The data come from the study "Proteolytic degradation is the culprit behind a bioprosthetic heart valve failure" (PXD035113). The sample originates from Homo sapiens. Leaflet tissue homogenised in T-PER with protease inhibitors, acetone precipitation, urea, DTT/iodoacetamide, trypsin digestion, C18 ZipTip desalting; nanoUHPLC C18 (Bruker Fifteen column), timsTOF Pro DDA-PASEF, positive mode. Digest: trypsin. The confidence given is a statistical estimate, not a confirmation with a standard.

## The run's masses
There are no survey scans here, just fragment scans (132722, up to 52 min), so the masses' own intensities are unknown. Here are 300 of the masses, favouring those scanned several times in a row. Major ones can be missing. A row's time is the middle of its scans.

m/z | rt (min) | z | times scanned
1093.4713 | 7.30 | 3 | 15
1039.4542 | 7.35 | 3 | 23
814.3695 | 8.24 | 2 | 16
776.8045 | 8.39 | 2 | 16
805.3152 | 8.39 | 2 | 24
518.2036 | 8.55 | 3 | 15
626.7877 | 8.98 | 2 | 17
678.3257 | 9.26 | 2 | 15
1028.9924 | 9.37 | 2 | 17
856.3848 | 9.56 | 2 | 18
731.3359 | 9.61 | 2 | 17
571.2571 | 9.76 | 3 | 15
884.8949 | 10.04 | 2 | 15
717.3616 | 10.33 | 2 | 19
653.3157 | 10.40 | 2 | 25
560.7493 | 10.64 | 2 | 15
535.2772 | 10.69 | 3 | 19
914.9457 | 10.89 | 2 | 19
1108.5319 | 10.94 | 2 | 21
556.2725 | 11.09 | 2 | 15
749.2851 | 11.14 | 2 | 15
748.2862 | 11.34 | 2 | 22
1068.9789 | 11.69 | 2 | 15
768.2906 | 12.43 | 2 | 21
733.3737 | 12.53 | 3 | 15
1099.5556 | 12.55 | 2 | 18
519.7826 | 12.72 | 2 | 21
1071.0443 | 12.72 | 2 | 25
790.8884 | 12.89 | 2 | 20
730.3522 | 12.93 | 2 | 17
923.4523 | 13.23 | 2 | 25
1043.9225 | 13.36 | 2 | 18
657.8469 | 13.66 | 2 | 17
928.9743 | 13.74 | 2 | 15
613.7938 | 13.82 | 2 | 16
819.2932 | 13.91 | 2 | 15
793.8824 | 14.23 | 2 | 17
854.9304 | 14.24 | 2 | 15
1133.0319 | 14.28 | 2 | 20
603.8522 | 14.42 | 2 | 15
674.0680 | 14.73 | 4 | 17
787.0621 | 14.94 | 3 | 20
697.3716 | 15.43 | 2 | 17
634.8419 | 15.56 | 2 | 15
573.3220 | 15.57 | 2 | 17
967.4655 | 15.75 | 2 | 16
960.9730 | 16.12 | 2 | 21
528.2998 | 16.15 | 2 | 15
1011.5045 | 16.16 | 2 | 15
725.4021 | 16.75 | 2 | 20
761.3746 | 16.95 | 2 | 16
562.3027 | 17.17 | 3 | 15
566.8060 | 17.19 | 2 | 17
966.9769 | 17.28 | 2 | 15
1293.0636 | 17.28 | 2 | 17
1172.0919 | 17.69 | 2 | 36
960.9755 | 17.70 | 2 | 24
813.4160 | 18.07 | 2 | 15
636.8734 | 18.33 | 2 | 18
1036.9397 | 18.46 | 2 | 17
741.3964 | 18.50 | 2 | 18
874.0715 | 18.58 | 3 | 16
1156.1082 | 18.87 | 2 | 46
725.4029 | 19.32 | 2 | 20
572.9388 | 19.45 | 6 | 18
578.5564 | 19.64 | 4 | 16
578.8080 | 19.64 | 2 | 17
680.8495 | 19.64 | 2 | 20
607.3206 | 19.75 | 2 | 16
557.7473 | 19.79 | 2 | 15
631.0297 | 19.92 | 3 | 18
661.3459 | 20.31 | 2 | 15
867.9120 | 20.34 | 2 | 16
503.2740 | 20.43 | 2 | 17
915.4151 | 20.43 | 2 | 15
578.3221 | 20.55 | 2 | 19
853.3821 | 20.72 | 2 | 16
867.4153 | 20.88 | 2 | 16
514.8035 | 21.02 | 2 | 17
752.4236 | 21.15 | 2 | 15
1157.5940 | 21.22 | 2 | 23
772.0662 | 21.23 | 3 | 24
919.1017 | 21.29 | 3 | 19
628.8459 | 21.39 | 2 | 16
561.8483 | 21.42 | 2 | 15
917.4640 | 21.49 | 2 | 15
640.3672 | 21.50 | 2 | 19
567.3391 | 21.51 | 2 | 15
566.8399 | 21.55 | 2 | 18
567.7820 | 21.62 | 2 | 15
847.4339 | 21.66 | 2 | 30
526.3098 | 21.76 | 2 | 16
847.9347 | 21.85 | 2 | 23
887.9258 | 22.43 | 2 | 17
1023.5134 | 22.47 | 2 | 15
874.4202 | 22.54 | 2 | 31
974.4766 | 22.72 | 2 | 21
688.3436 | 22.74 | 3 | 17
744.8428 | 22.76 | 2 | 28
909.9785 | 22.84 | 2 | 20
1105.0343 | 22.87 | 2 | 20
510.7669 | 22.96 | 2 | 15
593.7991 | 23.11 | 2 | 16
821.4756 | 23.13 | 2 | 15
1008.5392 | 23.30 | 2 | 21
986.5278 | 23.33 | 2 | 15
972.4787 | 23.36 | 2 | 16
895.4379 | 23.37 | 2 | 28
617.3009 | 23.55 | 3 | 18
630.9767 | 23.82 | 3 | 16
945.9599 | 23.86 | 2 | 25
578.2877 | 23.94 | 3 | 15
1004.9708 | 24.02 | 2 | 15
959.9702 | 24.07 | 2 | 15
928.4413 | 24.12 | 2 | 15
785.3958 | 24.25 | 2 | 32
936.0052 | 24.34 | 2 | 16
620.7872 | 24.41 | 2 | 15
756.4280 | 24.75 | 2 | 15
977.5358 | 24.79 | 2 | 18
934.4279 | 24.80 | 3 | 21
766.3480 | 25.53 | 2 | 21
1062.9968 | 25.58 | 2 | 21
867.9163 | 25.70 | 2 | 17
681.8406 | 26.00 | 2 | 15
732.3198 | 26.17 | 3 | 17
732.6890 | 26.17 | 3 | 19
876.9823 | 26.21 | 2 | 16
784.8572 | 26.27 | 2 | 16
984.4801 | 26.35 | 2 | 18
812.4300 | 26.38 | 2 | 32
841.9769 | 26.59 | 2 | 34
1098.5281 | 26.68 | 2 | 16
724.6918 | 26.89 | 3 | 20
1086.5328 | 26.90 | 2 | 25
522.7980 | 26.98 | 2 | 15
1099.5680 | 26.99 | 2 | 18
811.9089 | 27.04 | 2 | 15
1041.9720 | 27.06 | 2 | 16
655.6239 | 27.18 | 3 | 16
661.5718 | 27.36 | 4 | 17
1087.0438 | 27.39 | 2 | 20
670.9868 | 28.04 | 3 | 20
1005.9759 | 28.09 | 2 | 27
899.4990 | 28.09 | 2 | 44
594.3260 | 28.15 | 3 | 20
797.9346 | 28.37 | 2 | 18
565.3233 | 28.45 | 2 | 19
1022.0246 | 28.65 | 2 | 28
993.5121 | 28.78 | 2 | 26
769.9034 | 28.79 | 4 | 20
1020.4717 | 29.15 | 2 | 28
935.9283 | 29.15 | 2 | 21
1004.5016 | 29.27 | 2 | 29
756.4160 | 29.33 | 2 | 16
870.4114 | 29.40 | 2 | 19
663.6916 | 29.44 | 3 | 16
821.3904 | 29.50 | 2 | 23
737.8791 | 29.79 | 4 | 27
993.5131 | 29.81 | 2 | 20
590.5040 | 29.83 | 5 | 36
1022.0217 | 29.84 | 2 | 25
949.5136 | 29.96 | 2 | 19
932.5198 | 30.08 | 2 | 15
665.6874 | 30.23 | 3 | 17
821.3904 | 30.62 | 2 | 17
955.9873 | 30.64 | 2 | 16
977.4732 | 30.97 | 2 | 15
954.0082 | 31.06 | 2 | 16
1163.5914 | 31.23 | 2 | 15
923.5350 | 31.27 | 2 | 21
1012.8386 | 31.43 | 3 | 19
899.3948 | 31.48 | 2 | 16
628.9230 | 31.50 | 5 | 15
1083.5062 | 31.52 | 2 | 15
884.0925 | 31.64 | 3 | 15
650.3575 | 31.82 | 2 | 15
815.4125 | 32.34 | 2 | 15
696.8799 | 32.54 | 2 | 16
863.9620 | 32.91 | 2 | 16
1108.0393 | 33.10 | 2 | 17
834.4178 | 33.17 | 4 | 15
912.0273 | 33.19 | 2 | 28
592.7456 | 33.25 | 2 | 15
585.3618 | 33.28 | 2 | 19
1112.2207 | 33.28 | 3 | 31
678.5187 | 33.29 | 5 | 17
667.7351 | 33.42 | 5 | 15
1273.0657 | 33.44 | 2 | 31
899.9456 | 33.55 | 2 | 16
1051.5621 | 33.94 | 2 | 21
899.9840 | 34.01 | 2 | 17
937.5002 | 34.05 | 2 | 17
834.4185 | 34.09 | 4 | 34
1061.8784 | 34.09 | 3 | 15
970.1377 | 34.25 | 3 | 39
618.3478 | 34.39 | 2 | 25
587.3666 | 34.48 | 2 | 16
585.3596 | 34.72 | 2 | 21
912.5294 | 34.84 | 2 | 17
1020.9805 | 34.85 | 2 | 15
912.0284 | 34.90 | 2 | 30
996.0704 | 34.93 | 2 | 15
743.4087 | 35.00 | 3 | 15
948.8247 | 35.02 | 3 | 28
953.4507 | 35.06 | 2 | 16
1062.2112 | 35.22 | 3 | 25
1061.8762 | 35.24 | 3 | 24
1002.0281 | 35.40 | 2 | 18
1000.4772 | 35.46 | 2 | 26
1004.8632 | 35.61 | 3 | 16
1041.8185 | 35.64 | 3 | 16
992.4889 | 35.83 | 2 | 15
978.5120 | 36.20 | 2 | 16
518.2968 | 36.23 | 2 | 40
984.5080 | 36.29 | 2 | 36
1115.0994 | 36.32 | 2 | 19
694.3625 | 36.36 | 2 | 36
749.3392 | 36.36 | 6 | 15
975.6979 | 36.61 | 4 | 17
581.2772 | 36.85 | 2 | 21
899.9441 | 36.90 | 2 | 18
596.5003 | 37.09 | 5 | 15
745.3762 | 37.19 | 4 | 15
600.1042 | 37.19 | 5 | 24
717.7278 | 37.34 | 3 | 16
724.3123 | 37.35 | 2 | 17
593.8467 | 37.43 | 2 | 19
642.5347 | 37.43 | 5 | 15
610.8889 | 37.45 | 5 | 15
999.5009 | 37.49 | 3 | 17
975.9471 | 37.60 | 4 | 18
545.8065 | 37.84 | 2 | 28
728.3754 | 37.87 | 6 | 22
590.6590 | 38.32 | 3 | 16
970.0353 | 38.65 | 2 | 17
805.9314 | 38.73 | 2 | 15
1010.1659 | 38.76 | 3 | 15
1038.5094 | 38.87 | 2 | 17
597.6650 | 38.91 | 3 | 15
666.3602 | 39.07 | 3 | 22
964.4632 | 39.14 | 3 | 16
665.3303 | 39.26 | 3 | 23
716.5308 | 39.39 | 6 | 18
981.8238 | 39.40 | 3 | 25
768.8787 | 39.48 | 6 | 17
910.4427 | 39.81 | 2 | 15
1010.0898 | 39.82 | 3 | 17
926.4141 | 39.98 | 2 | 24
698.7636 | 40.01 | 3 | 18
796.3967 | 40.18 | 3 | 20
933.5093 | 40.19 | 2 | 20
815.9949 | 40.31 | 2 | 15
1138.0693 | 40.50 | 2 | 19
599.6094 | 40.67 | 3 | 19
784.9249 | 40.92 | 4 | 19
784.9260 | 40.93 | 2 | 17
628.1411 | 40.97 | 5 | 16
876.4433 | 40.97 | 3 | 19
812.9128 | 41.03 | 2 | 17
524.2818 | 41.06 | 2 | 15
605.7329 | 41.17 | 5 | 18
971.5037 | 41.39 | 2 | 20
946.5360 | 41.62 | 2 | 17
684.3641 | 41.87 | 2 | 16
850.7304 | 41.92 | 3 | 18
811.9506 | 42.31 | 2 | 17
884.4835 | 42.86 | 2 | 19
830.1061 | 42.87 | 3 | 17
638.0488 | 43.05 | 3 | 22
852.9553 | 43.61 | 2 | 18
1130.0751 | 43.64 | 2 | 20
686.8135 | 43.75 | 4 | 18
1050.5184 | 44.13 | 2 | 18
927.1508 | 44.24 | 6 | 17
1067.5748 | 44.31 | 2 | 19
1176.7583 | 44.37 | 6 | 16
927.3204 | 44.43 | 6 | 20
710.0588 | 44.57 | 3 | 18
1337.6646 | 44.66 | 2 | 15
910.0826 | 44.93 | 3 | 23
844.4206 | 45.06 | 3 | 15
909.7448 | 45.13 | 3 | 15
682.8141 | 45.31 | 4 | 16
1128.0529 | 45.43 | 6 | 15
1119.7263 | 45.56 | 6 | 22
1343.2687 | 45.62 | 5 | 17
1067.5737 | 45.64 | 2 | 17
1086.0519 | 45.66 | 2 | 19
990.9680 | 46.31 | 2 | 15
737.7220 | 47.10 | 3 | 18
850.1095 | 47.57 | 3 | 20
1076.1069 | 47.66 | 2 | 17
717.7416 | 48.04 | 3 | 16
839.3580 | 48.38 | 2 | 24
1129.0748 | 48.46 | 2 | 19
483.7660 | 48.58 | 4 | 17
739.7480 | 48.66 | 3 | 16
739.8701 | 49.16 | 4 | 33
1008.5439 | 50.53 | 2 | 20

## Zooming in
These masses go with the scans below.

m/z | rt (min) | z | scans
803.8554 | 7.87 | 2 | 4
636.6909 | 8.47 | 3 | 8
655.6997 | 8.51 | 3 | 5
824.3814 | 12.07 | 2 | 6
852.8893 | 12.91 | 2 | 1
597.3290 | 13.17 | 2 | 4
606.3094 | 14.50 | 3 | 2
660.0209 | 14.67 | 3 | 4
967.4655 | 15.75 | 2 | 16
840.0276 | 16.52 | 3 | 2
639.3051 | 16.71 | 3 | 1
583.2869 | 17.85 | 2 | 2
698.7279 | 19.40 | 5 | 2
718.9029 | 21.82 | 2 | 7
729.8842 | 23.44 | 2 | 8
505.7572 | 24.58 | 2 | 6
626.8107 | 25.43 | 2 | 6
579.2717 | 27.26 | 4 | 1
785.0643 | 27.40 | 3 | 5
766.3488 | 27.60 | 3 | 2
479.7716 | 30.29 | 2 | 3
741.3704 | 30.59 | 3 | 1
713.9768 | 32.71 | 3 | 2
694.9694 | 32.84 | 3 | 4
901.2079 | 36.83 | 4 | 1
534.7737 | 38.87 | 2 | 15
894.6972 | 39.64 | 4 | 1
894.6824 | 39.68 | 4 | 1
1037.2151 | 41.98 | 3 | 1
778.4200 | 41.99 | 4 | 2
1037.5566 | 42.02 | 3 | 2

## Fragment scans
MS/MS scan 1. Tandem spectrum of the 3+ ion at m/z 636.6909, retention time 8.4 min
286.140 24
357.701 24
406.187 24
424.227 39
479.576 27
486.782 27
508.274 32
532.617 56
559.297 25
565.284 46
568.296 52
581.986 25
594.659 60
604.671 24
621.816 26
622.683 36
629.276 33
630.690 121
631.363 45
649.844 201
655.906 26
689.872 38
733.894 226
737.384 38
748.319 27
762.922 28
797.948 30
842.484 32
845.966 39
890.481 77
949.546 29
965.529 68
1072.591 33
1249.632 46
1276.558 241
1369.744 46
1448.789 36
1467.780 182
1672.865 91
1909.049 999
Rank 1: VTIKPAPETEKRPQDAK
Reliability: 90%
What each peak is: y6^2+ = 357.701; y7 = 842.484; y9 = 1072.591; y11^2+ = 649.844; y12 = 1369.744; y13^2+ = 733.894; y14^2+ = 797.948; b15^2+ = 845.966; y13-H2O = 1448.789; parent-H2O^3+ = 630.690

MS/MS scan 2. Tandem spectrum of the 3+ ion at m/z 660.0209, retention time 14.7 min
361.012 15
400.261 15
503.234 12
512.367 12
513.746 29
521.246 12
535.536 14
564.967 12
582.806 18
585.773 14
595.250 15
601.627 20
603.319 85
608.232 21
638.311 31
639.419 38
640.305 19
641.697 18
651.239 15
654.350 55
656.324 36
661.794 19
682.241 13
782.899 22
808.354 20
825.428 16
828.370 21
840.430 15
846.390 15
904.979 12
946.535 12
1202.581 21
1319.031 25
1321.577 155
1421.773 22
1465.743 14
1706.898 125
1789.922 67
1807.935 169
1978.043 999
Rank 1: GITGVEDKESWHGKPLPK
Reliability: 90%
What each peak is: y6 = 639.419; y12 = 1421.773; y14^2+ = 825.428; y15 = 1706.898; y16 = 1807.935; y16^3+ = 603.319; b11 = 1202.581; y16-H2O = 1789.922; b12-NH3^2+ = 661.794; parent-NH3^3+ = 654.350; parent = 1978.043

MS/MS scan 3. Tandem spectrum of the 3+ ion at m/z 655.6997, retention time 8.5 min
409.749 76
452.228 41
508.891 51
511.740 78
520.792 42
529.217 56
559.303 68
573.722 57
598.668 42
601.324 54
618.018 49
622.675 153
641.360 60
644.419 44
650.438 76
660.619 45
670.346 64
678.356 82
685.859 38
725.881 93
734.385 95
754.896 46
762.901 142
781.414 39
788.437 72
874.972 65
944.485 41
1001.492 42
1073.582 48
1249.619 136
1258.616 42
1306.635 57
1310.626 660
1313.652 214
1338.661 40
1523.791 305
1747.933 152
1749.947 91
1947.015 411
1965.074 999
Rank 1: VTIKPAPETEKRPQD(cam)AK
Reliability: 10%
Other candidates: VTIKPAPETEK(cam)RPQDAK - 10%; VTIKPAPETE(cam)KRPQDAK - 5%; VTIKPAPE(cam)TEKRPQDAK - 5%
The peaks do not settle the modification site.
What each peak is (first sequence): y10 = 1258.616; y11^2+ = 678.356; y13 = 1523.791; y16^3+ = 622.675; b14^2+ = 788.437; b15 = 1747.933; y11-NH3 = 1338.661; b8-H2O^2+ = 409.749; parent = 1965.074

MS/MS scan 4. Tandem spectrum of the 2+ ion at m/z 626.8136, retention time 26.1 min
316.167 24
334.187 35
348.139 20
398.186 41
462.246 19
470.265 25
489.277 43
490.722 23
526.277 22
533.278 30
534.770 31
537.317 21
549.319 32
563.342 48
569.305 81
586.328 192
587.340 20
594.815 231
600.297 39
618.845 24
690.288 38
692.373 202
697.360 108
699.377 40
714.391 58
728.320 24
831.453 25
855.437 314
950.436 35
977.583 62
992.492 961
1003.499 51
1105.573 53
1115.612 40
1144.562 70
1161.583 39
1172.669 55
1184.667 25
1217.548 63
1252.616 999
Rank 1: M(ox)LHYEFLQR
Reliability: 99%
What each peak is: y5 = 692.373; y6 = 855.437; y7 = 992.492; y8 = 1105.573; b3 = 398.186; b5 = 690.288; b7 = 950.436; b3-CH4SO = 334.187; parent = 1252.616

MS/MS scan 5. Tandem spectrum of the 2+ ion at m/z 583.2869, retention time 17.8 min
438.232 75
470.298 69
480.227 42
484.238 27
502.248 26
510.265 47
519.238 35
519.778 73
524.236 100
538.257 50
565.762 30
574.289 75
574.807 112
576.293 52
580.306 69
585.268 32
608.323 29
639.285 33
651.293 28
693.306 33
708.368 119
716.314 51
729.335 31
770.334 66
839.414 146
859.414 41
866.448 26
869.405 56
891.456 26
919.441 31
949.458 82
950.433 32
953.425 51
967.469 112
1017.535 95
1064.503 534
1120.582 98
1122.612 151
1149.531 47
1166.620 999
Rank 1: TPQMQAAYQK
Reliability: 99%
What each peak is: y3 = 438.232; y5 = 580.306; y6 = 708.368; y7 = 839.414; y8 = 967.469; y8^2+ = 484.238; y9 = 1064.503; y8-NH3 = 950.433; b6-H2O = 639.285; parent-H2O^2+ = 574.289

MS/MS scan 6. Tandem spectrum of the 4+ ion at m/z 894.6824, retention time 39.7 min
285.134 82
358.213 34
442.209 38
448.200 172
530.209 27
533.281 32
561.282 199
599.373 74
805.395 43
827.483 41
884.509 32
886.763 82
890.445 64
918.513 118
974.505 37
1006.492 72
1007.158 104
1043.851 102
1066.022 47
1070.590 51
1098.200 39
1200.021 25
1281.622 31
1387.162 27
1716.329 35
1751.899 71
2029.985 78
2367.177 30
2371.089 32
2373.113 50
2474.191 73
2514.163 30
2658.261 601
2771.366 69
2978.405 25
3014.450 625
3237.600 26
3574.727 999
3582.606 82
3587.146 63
Rank 1: FHYLPFLPSTEDVYDC(cam)RVEHWGLDEPLLK
Reliability: 90%
What each peak is: y5 = 599.373; y7 = 827.483; y8 = 884.509; y9 = 1070.590; y14 = 1751.899; y16 = 2029.985; y19 = 2373.113; y20 = 2474.191; y22 = 2658.261; y22^3+ = 886.763; y23 = 2771.366; b2 = 285.134; b3 = 448.200; b4 = 561.282; b6 = 805.395; y16-H2O^2+ = 1006.492; parent-NH3^4+ = 890.445; LPF internal = 358.213; PSTED internal = 530.209

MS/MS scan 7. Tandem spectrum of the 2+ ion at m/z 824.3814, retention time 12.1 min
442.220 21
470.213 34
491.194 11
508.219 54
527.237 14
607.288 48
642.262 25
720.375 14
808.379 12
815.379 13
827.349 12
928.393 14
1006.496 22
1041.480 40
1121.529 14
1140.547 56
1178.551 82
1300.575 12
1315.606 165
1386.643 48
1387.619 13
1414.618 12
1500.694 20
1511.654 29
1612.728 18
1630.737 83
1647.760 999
Rank 1: FNAHGDANTIVC(cam)NSK
Reliability: 99%
What each peak is: y4 = 508.219; y5 = 607.288; y6 = 720.375; y9 = 1006.496; y10 = 1121.529; y11 = 1178.551; y12 = 1315.606; y13 = 1386.643; y14 = 1500.694; b4 = 470.213; b5 = 527.237; b6 = 642.262; b8 = 827.349; b9 = 928.393; b10 = 1041.480; b11 = 1140.547; b12 = 1300.575; b13 = 1414.618; y4-NH3 = 491.194; a4 = 442.220; parent-H2O^2+ = 815.379; parent = 1647.760

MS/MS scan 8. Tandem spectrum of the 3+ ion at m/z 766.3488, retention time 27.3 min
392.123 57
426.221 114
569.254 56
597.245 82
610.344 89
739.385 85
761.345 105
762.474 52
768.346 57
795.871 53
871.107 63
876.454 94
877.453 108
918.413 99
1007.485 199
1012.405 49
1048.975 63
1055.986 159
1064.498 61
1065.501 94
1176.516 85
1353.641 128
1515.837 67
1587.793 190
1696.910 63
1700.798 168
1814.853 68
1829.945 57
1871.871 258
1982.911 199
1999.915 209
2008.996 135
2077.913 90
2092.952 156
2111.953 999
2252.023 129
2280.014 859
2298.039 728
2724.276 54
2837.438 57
Rank 1: WQ(-nh3)QGNIFSC(cam)SVMHEALHNR
Reliability: 35%
Other candidates: WQQ(-nh3)GNIFSC(cam)SVMHEALHNR - 30%; WQQGN(-nh3)IFSC(cam)SVMHEALHNR - 10%
The peaks do not settle the modification site.
What each peak is (first sequence): y3 = 426.221; y5 = 610.344; y6 = 739.385; y7 = 876.454; y8 = 1007.485; y11 = 1353.641; y14 = 1700.798; y15 = 1814.853; y16 = 1871.871; y17 = 1999.915; y18^2+ = 1055.986; b5 = 597.245; y17-NH3 = 1982.911; y18-H2O = 2092.952

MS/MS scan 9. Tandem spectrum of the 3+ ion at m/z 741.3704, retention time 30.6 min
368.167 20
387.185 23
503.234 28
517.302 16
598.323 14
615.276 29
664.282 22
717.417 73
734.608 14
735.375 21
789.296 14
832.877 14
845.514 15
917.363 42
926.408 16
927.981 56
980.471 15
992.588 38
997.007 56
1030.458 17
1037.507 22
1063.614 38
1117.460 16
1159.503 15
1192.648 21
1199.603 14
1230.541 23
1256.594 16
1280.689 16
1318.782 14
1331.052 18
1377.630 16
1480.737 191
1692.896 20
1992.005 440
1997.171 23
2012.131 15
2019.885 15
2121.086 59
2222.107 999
Rank 1: TEHYEEQIEAFKSIIQEK
Reliability: 99%
What each peak is: y4 = 517.302; y6 = 717.417; y7 = 845.514; y8 = 992.588; y9 = 1063.614; y10 = 1192.648; y15^2+ = 927.981; y16 = 1992.005; y17 = 2121.086; b6 = 789.296; b7 = 917.363; b8 = 1030.458; b9 = 1159.503; b10 = 1230.541; y3-NH3 = 387.185; parent-H2O^3+ = 735.375; parent = 2222.107

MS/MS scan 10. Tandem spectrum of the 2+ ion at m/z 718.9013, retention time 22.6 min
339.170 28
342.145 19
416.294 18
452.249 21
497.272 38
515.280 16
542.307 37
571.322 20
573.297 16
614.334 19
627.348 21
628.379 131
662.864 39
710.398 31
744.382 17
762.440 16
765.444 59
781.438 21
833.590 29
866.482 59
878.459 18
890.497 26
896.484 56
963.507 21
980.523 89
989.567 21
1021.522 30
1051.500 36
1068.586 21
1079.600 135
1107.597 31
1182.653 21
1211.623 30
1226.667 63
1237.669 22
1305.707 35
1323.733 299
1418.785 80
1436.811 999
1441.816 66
Rank 1: LPFVNTHPDKLR
Reliability: 99%
What each peak is: y3 = 416.294; y5 = 628.379; y6 = 765.444; y7 = 866.482; y8 = 980.523; y9 = 1079.600; y10 = 1226.667; y11 = 1323.733; b5 = 571.322; b9 = 1021.522; y8-NH3 = 963.507; y11-H2O = 1305.707; parent-NH3^2+ = 710.398; parent = 1436.811

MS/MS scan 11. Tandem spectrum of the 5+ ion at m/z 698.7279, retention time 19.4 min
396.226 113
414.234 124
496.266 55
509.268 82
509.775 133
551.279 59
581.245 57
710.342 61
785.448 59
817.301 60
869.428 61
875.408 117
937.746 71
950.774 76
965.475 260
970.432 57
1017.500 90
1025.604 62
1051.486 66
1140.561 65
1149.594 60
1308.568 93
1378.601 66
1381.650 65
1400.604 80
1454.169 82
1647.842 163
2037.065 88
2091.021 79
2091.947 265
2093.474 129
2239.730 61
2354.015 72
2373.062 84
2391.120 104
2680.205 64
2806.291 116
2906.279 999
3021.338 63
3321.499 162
Rank 1: AVGDKLPEC(cam)EADDGC(cam)PKPPEIAHGYVEH(cam)SVR
Reliability: 15%
Other candidates: AVGDKLPEC(cam)EADDGC(cam)PKPPEIAH(cam)GYVEHSVR - 15%; AVGDKLPEC(cam)EADDGC(cam)PKPPEIAHGYVE(cam)HSVR - 5%
The peaks do not settle the modification site.
What each peak is (first sequence): y9 = 1140.561; y14 = 1647.842; y21 = 2391.120; y23 = 2680.205; y25 = 2906.279; b13 = 1400.604; b18^2+ = 970.432; b26 = 2806.291; GDKL internal = 414.234

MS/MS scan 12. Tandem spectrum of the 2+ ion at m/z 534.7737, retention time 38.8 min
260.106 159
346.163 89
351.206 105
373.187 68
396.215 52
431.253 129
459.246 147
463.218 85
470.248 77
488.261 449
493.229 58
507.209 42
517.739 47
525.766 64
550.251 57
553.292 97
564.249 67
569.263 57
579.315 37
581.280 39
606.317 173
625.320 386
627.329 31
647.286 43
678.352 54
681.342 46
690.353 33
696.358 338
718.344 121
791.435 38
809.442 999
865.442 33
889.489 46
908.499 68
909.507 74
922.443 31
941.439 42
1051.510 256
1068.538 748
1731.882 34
Rank 1: C(cam)VLAHHFGK
Reliability: 99%
What each peak is: y3 = 351.206; y4 = 488.261; y5 = 625.320; y6 = 696.358; y7 = 809.442; y8 = 908.499; b2 = 260.106; b3 = 373.187; b5 = 581.280; b6 = 718.344; b8 = 922.443; y4-H2O = 470.248; a5 = 553.292; a6 = 690.353; parent-H2O^2+ = 525.766; parent = 1068.538; AHH internal = 346.163; LAHH internal = 459.246; AHHF internal = 493.229; y8 isotope = 909.507

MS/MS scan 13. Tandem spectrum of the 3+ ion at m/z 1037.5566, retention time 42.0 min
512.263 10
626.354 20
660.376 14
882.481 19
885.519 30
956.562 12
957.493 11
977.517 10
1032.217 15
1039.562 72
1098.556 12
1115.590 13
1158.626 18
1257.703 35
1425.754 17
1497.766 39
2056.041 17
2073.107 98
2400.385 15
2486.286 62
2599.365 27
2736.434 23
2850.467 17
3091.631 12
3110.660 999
Rank 1: LFNHLSAVSESIQALGWVAMAPKPGPYVK
Reliability: 90%
What each peak is: y6 = 660.376; y8 = 885.519; y9 = 956.562; y11 = 1158.626; y12 = 1257.703; y24 = 2486.286; y25 = 2599.365; y26 = 2736.434; y27 = 2850.467; y27^2+ = 1425.754; b4 = 512.263; b8 = 882.481; b10 = 1098.556; b14 = 1497.766; parent = 3110.660

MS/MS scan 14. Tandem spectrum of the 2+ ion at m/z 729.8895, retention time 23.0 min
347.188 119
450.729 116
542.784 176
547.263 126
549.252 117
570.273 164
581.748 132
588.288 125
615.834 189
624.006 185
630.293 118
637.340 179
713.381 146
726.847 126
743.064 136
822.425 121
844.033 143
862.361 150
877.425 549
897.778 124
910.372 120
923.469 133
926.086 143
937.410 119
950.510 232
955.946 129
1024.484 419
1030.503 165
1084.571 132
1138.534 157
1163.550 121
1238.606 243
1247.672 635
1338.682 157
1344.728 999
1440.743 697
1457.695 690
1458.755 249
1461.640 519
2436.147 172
Rank 1: NPPTVQNAYIVSR
Reliability: 50%
What each peak is: y8 = 950.510; y11 = 1247.672; y12 = 1344.728; b6 = 637.340; b8 = 822.425; y11-NH3^2+ = 615.834

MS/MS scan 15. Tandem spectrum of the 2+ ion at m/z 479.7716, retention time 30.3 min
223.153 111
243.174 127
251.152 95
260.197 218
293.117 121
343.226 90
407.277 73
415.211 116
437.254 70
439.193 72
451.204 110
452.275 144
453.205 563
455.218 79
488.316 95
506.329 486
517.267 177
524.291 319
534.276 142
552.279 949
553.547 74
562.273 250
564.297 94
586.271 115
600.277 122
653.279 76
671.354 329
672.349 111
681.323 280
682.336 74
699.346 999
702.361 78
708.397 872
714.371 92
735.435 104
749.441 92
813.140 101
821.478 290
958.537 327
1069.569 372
Rank 1: HLSDVFLK
Reliability: 98%
What each peak is: y2 = 260.197; y4 = 506.329; y6 = 708.397; y7 = 821.478; b2 = 251.152; b4 = 453.205; b5 = 552.279; b6 = 699.346; y2-NH3 = 243.174; b5-H2O = 534.276; b6-H2O = 681.323; a2 = 223.153; a6 = 671.354; parent = 958.537

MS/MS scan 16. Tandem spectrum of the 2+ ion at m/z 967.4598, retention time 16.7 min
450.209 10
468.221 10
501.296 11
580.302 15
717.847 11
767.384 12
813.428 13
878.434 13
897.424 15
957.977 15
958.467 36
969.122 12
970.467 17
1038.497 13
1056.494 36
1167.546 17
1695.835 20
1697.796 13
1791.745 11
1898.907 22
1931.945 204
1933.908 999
Rank 1: HTASAWLMSAPNSGPHNR
Reliability: 90%
What each peak is: y5 = 580.302; y8 = 878.434; y11 = 1167.546; y16 = 1695.835; b5 = 468.221; b7 = 767.384; b10 = 1056.494; b5-H2O = 450.209; b10-H2O = 1038.497; parent-H2O^2+ = 958.467

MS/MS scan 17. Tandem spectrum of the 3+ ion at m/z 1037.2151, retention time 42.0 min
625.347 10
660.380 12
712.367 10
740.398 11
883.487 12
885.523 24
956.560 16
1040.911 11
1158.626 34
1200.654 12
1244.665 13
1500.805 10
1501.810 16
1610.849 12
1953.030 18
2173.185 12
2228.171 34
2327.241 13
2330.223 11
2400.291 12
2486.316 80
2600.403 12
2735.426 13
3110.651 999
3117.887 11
Rank 1: not identified

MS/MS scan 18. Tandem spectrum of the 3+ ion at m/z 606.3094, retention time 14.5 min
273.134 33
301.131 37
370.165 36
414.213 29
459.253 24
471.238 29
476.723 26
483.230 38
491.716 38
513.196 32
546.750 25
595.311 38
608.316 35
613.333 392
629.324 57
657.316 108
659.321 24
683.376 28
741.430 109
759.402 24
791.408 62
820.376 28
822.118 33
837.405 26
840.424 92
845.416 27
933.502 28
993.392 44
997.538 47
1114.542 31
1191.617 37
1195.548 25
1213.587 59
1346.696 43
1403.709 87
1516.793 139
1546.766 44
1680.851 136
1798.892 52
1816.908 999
Rank 1: GDKLQVEQPSMQELSK
Reliability: 40%
Other candidates: IAQLEEQLDNETKER isolated at M+1 - 5%
More than one peptide fits the precursor and some of the fragments.
What each peak is (first sequence): y12 = 1403.709; y13 = 1516.793; b11 = 1213.587; y4-NH3 = 459.253; parent = 1816.908

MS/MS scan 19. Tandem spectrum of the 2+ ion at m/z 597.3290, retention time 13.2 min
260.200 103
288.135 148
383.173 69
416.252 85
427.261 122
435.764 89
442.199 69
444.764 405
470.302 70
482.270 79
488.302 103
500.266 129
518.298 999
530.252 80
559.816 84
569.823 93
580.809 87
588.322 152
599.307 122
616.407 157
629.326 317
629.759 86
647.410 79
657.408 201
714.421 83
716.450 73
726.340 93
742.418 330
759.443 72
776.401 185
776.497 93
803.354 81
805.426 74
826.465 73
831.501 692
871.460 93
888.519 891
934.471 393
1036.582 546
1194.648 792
Rank 1: unknown

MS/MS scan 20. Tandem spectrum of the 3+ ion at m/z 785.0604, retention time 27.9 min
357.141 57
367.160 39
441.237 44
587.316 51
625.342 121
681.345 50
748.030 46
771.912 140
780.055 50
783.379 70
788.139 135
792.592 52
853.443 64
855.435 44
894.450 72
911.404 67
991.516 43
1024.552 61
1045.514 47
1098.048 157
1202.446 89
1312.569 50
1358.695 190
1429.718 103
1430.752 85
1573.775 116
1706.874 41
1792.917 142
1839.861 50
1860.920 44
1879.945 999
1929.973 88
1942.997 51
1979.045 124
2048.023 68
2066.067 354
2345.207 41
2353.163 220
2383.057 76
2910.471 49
Rank 1: ASQ(deam)SVSSYLAWYQQKPGQAPR
Reliability: 95%
What each peak is: y6 = 625.342; y11 = 1358.695; y13^2+ = 771.912; y14^2+ = 853.443; y15 = 1792.917; y16 = 1879.945; y19^2+ = 1098.048; y18-H2O = 2048.023; b4-H2O = 357.141; parent = 2353.163

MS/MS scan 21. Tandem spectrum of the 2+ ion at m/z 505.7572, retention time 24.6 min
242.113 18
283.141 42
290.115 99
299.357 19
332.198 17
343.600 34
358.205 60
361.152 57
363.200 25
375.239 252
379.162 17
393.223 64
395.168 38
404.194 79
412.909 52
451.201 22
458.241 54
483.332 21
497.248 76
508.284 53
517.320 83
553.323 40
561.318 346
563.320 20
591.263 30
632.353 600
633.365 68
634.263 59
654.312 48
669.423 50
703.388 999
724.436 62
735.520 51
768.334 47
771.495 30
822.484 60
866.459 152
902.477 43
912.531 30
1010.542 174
Rank 1: GSYAAWLSR
Reliability: 99%
What each peak is: y3 = 375.239; y4 = 561.318; y5 = 632.353; y6 = 703.388; y7 = 866.459; b4 = 379.162; y3-NH3 = 358.205; b3-H2O = 290.115; b4-H2O = 361.152; parent-NH3^2+ = 497.248; AWLS internal = 458.241

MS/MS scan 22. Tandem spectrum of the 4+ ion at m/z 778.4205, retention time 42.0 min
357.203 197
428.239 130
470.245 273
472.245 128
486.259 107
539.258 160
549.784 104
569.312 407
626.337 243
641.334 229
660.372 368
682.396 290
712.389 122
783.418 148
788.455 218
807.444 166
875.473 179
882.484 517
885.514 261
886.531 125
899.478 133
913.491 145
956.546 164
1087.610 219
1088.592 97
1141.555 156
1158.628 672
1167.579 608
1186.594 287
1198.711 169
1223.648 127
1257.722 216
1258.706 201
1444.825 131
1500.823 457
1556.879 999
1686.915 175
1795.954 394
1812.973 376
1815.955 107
Same neutral mass as scan 13, in a different charge state and at about the same time. The peaks in common include scan 13's b8, y6, y8, y9, y11 and y12.
Rank 1: LFNHLSAVSESIQALGWVAMAPKPGPYVK
Reliability: 99%
What each peak is: y6 = 660.372; y7 = 788.455; y8 = 885.514; y9 = 956.546; y10 = 1087.610; y11 = 1158.628; y12 = 1257.722; y14 = 1500.823; y15^2+ = 807.444; y17 = 1812.973; b6 = 712.389; b7 = 783.418; b8 = 882.484; b10^2+ = 549.784; y17-NH3 = 1795.954; b11-H2O = 1167.579; b12-NH3^2+ = 641.334

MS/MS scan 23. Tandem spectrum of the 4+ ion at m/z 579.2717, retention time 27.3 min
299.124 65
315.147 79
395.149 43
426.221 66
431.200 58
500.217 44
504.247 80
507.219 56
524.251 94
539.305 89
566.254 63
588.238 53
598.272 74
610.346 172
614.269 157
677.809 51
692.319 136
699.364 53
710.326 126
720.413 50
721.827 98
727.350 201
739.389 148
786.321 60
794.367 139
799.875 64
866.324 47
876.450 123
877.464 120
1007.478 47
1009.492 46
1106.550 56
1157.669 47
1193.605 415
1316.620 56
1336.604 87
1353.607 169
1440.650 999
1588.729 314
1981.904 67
Rank 1: WQQGNIFSC(cam)SVMHEALHNR
Reliability: 99%
What each peak is: y3 = 426.221; y4 = 539.305; y5 = 610.346; y6 = 739.389; y7 = 876.450; y8 = 1007.478; y8^2+ = 504.247; y9 = 1106.550; y10 = 1193.605; y11 = 1353.607; y12 = 1440.650; y13^2+ = 794.367; b2 = 315.147; b4 = 500.217; b5 = 614.269; b6 = 727.350; y11-NH3 = 1336.604; y17-H2O = 1981.904; b6-NH3 = 710.326

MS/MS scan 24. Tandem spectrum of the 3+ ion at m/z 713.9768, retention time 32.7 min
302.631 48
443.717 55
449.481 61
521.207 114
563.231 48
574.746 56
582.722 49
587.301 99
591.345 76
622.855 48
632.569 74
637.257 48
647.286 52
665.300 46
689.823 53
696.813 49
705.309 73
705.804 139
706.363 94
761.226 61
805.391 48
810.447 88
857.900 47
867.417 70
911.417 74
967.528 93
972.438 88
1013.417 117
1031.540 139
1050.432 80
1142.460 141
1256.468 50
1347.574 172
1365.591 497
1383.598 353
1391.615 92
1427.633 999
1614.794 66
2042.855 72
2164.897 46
Rank 1: PSQMEHAMETMMFTFH(cam)K
Reliability: 20%
Other candidates: PSQMEHAMETMM(cam)FTFHK - 15%
The peaks do not settle the modification site.
What each peak is (first sequence): y6 = 867.417; y16 = 2042.855; b9^2+ = 521.207; b10 = 1142.460; b11^2+ = 637.257; y16-NH3^2+ = 1013.417; b11-NH3 = 1256.468

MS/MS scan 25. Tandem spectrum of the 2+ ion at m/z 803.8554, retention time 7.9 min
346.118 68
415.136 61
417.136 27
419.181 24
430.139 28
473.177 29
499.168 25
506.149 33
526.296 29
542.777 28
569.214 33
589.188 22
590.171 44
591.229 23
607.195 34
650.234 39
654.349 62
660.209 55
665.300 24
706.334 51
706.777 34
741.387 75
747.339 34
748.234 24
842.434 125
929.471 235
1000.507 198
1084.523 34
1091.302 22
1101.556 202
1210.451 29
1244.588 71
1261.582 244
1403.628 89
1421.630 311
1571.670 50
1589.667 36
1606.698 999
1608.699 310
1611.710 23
Rank 1: NAC(cam)C(cam)TASTSQELHK
Reliability: 99%
What each peak is: y4 = 526.296; y5 = 654.349; y6 = 741.387; y7 = 842.434; y8 = 929.471; y9 = 1000.507; y10 = 1101.556; y11 = 1261.582; y12 = 1421.630; b3 = 346.118; b4 = 506.149; b5 = 607.195; b11 = 1210.451; y10-NH3 = 1084.523; b5-H2O = 589.188; b5-NH3 = 590.171; b7-NH3 = 748.234; parent = 1606.698

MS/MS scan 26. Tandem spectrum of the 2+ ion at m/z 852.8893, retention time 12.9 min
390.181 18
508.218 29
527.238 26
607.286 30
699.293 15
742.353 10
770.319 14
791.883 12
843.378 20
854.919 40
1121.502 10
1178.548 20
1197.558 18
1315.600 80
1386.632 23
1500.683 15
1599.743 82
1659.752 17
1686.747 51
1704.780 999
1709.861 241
Against scan 7, this peptide measures about 57.02 Da heavier. Recurring here: that scan's y4, y5, y11, y12, y13 and y14. Moved by the same mass: that scan's b4 to 527.238, b6 to 699.293, b11 to 1197.558.
Rank 1: (cam)-FNAHGDANTIVC(cam)NSK
Reliability: 85%
What each peak is: y4 = 508.218; y5 = 607.286; y11 = 1178.548; y12 = 1315.600; y13 = 1386.632; y14 = 1500.683; b3 = 390.181; b4 = 527.238; b6 = 699.293; b7 = 770.319; b11 = 1197.558; parent = 1704.780

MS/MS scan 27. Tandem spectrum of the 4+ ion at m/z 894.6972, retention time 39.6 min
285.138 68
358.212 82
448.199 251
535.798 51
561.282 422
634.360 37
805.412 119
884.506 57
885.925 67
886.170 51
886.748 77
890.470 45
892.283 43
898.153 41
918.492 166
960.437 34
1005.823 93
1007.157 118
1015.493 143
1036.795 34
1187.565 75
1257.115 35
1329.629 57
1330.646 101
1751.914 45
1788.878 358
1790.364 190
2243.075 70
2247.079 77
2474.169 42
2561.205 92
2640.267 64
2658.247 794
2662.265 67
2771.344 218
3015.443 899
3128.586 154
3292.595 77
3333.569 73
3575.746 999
The same precursor as scan 6 and at about the same time. Shared peaks include scan 6's b4, b6, y8, y14, y20, y22, y22^3+ and y23.
Rank 1: FHYLPFLPSTEDVYDC(cam)RVEHWGLDEPLLK
Reliability: 90%
What each peak is: y8 = 884.506; y9^2+ = 535.798; y14 = 1751.914; y16^2+ = 1015.493; y20 = 2474.169; y21 = 2561.205; y22 = 2658.247; y22^2+ = 1329.629; y22^3+ = 886.748; y23 = 2771.344; y25 = 3015.443; y25^3+ = 1005.823; y26 = 3128.586; b2 = 285.138; b3 = 448.199; b4 = 561.282; b6 = 805.412; b7 = 918.492; y22-H2O = 2640.267; parent = 3575.746; LPF internal = 358.212

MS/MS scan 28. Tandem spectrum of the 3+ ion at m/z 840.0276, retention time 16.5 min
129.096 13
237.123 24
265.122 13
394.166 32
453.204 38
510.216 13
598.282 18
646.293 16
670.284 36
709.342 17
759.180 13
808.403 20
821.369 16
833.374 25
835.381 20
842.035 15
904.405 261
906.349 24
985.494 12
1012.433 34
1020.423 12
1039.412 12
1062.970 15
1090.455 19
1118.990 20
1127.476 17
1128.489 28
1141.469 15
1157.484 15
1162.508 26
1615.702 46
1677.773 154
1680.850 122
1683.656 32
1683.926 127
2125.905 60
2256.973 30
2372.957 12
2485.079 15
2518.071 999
Rank 1: TYETTLEKC(cam)C(cam)AAADPHEC(cam)YAK
Reliability: 90%
What each peak is: y5 = 670.284; y7 = 904.405; y8^2+ = 510.216; y9 = 1090.455; y17^2+ = 1012.433; y18^2+ = 1062.970; y19^2+ = 1127.476; b2 = 265.122; b3 = 394.166; b6 = 709.342; y19-NH3^2+ = 1118.990; a2 = 237.123; parent = 2518.071

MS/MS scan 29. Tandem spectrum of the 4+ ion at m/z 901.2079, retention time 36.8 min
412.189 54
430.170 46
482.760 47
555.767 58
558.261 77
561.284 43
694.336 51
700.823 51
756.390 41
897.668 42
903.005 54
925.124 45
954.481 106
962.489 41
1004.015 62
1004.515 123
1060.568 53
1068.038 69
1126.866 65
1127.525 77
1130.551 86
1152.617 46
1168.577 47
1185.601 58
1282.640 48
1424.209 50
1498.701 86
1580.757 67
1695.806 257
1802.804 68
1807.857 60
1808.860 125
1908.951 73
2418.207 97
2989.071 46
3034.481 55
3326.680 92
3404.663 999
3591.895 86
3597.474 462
Rank 1: VVGGEDAKPGQFPWQVVLNGKVDAFC(cam)GGSIVNEK
Reliability: 60%
What each peak is: y10^2+ = 555.767; y15 = 1580.757; b8 = 756.390; b12 = 1185.601; b13 = 1282.640; b32 = 3326.680; b12-NH3 = 1168.577

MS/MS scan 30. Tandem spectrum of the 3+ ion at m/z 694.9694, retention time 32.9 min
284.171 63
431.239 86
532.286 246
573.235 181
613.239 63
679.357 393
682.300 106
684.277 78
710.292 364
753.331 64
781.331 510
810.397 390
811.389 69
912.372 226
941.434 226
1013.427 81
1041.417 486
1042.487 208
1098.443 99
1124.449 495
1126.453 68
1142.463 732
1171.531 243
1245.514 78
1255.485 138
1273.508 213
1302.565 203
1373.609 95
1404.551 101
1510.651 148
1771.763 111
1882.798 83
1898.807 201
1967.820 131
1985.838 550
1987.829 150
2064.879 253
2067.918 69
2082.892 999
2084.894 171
Rank 1: PSQMEHAMETMMFTFHK
Reliability: 99%
What each peak is: y2 = 284.171; y3 = 431.239; y4 = 532.286; y5 = 679.357; y6 = 810.397; y7 = 941.434; y8 = 1042.487; y9 = 1171.531; y10 = 1302.565; y11 = 1373.609; y12 = 1510.651; y15 = 1898.807; y16 = 1985.838; b5 = 573.235; b6 = 710.292; b7 = 781.331; b8 = 912.372; b9 = 1041.417; b10 = 1142.463; b11 = 1273.508; b12 = 1404.551; y16-H2O = 1967.820; b10-H2O = 1124.449; b11-H2O = 1255.485; a6 = 682.300; a7 = 753.331; a11 = 1245.514; parent = 2082.892

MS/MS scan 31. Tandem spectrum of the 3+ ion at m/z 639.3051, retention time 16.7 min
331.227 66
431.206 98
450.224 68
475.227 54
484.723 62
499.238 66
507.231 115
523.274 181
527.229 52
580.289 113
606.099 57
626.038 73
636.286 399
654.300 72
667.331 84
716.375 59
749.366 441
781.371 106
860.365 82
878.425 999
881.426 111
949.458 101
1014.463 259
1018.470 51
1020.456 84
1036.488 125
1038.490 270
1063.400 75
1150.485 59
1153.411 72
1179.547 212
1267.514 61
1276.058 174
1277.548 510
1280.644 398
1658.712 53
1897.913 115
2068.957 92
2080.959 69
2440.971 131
Rank 1: HT(-h2o)ASAWLMSAPNSGPHNR
Reliability: 45%
Other candidates: HTAS(-h2o)AWLMSAPNSGPHNR - 35%
The peaks do not settle the modification site.
What each peak is (first sequence): y4 = 523.274; y5 = 580.289; y6 = 667.331; y7 = 781.371; y8 = 878.425; y9 = 949.458; y9^2+ = 475.227; y10 = 1036.488; b6 = 636.286; b7 = 749.366; b10 = 1038.490; y8-NH3^2+ = 431.206; y10-H2O = 1018.470; y11-NH3 = 1150.485; y17-NH3^2+ = 881.426; b10-H2O = 1020.456

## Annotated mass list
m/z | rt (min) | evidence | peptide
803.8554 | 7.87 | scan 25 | NAC(cam)C(cam)TASTSQELHK
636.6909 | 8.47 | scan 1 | VTIKPAPETEKRPQDAK
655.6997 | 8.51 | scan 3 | VTIKPAPETEKRPQD(cam)AK (only a guess)
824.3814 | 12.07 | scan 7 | FNAHGDANTIVC(cam)NSK
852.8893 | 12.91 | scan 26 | (cam)-FNAHGDANTIVC(cam)NSK
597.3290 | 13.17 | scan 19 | unknown
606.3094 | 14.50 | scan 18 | GDKLQVEQPSMQELSK (only a guess)
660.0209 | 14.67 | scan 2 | GITGVEDKESWHGKPLPK
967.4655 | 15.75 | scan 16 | HTASAWLMSAPNSGPHNR
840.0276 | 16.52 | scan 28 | TYETTLEKC(cam)C(cam)AAADPHEC(cam)YAK
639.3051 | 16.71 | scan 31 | HT(-h2o)ASAWLMSAPNSGPHNR (site uncertain)
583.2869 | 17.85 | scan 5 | TPQMQAAYQK
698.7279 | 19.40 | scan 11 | AVGDKLPEC(cam)EADDGC(cam)PKPPEIAHGYVEH(cam)SVR (only a guess)
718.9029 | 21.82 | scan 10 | LPFVNTHPDKLR
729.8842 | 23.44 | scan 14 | NPPTVQNAYIVSR (only a guess)
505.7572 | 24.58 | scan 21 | GSYAAWLSR
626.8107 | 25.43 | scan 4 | M(ox)LHYEFLQR
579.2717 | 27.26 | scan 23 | WQQGNIFSC(cam)SVMHEALHNR
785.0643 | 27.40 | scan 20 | ASQ(deam)SVSSYLAWYQQKPGQAPR
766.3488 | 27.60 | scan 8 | WQ(-nh3)QGNIFSC(cam)SVMHEALHNR (only a guess)
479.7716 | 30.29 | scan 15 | HLSDVFLK
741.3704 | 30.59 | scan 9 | TEHYEEQIEAFKSIIQEK
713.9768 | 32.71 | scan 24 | PSQMEHAMETMMFTFH(cam)K (only a guess)
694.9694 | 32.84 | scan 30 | PSQMEHAMETMMFTFHK
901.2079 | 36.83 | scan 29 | VVGGEDAKPGQFPWQVVLNGKVDAFC(cam)GGSIVNEK (uncertain)
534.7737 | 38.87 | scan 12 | C(cam)VLAHHFGK
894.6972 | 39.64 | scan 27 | FHYLPFLPSTEDVYDC(cam)RVEHWGLDEPLLK
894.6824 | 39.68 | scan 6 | FHYLPFLPSTEDVYDC(cam)RVEHWGLDEPLLK
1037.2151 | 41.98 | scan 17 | unknown
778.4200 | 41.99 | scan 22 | LFNHLSAVSESIQALGWVAMAPKPGPYVK
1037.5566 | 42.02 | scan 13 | LFNHLSAVSESIQALGWVAMAPKPGPYVK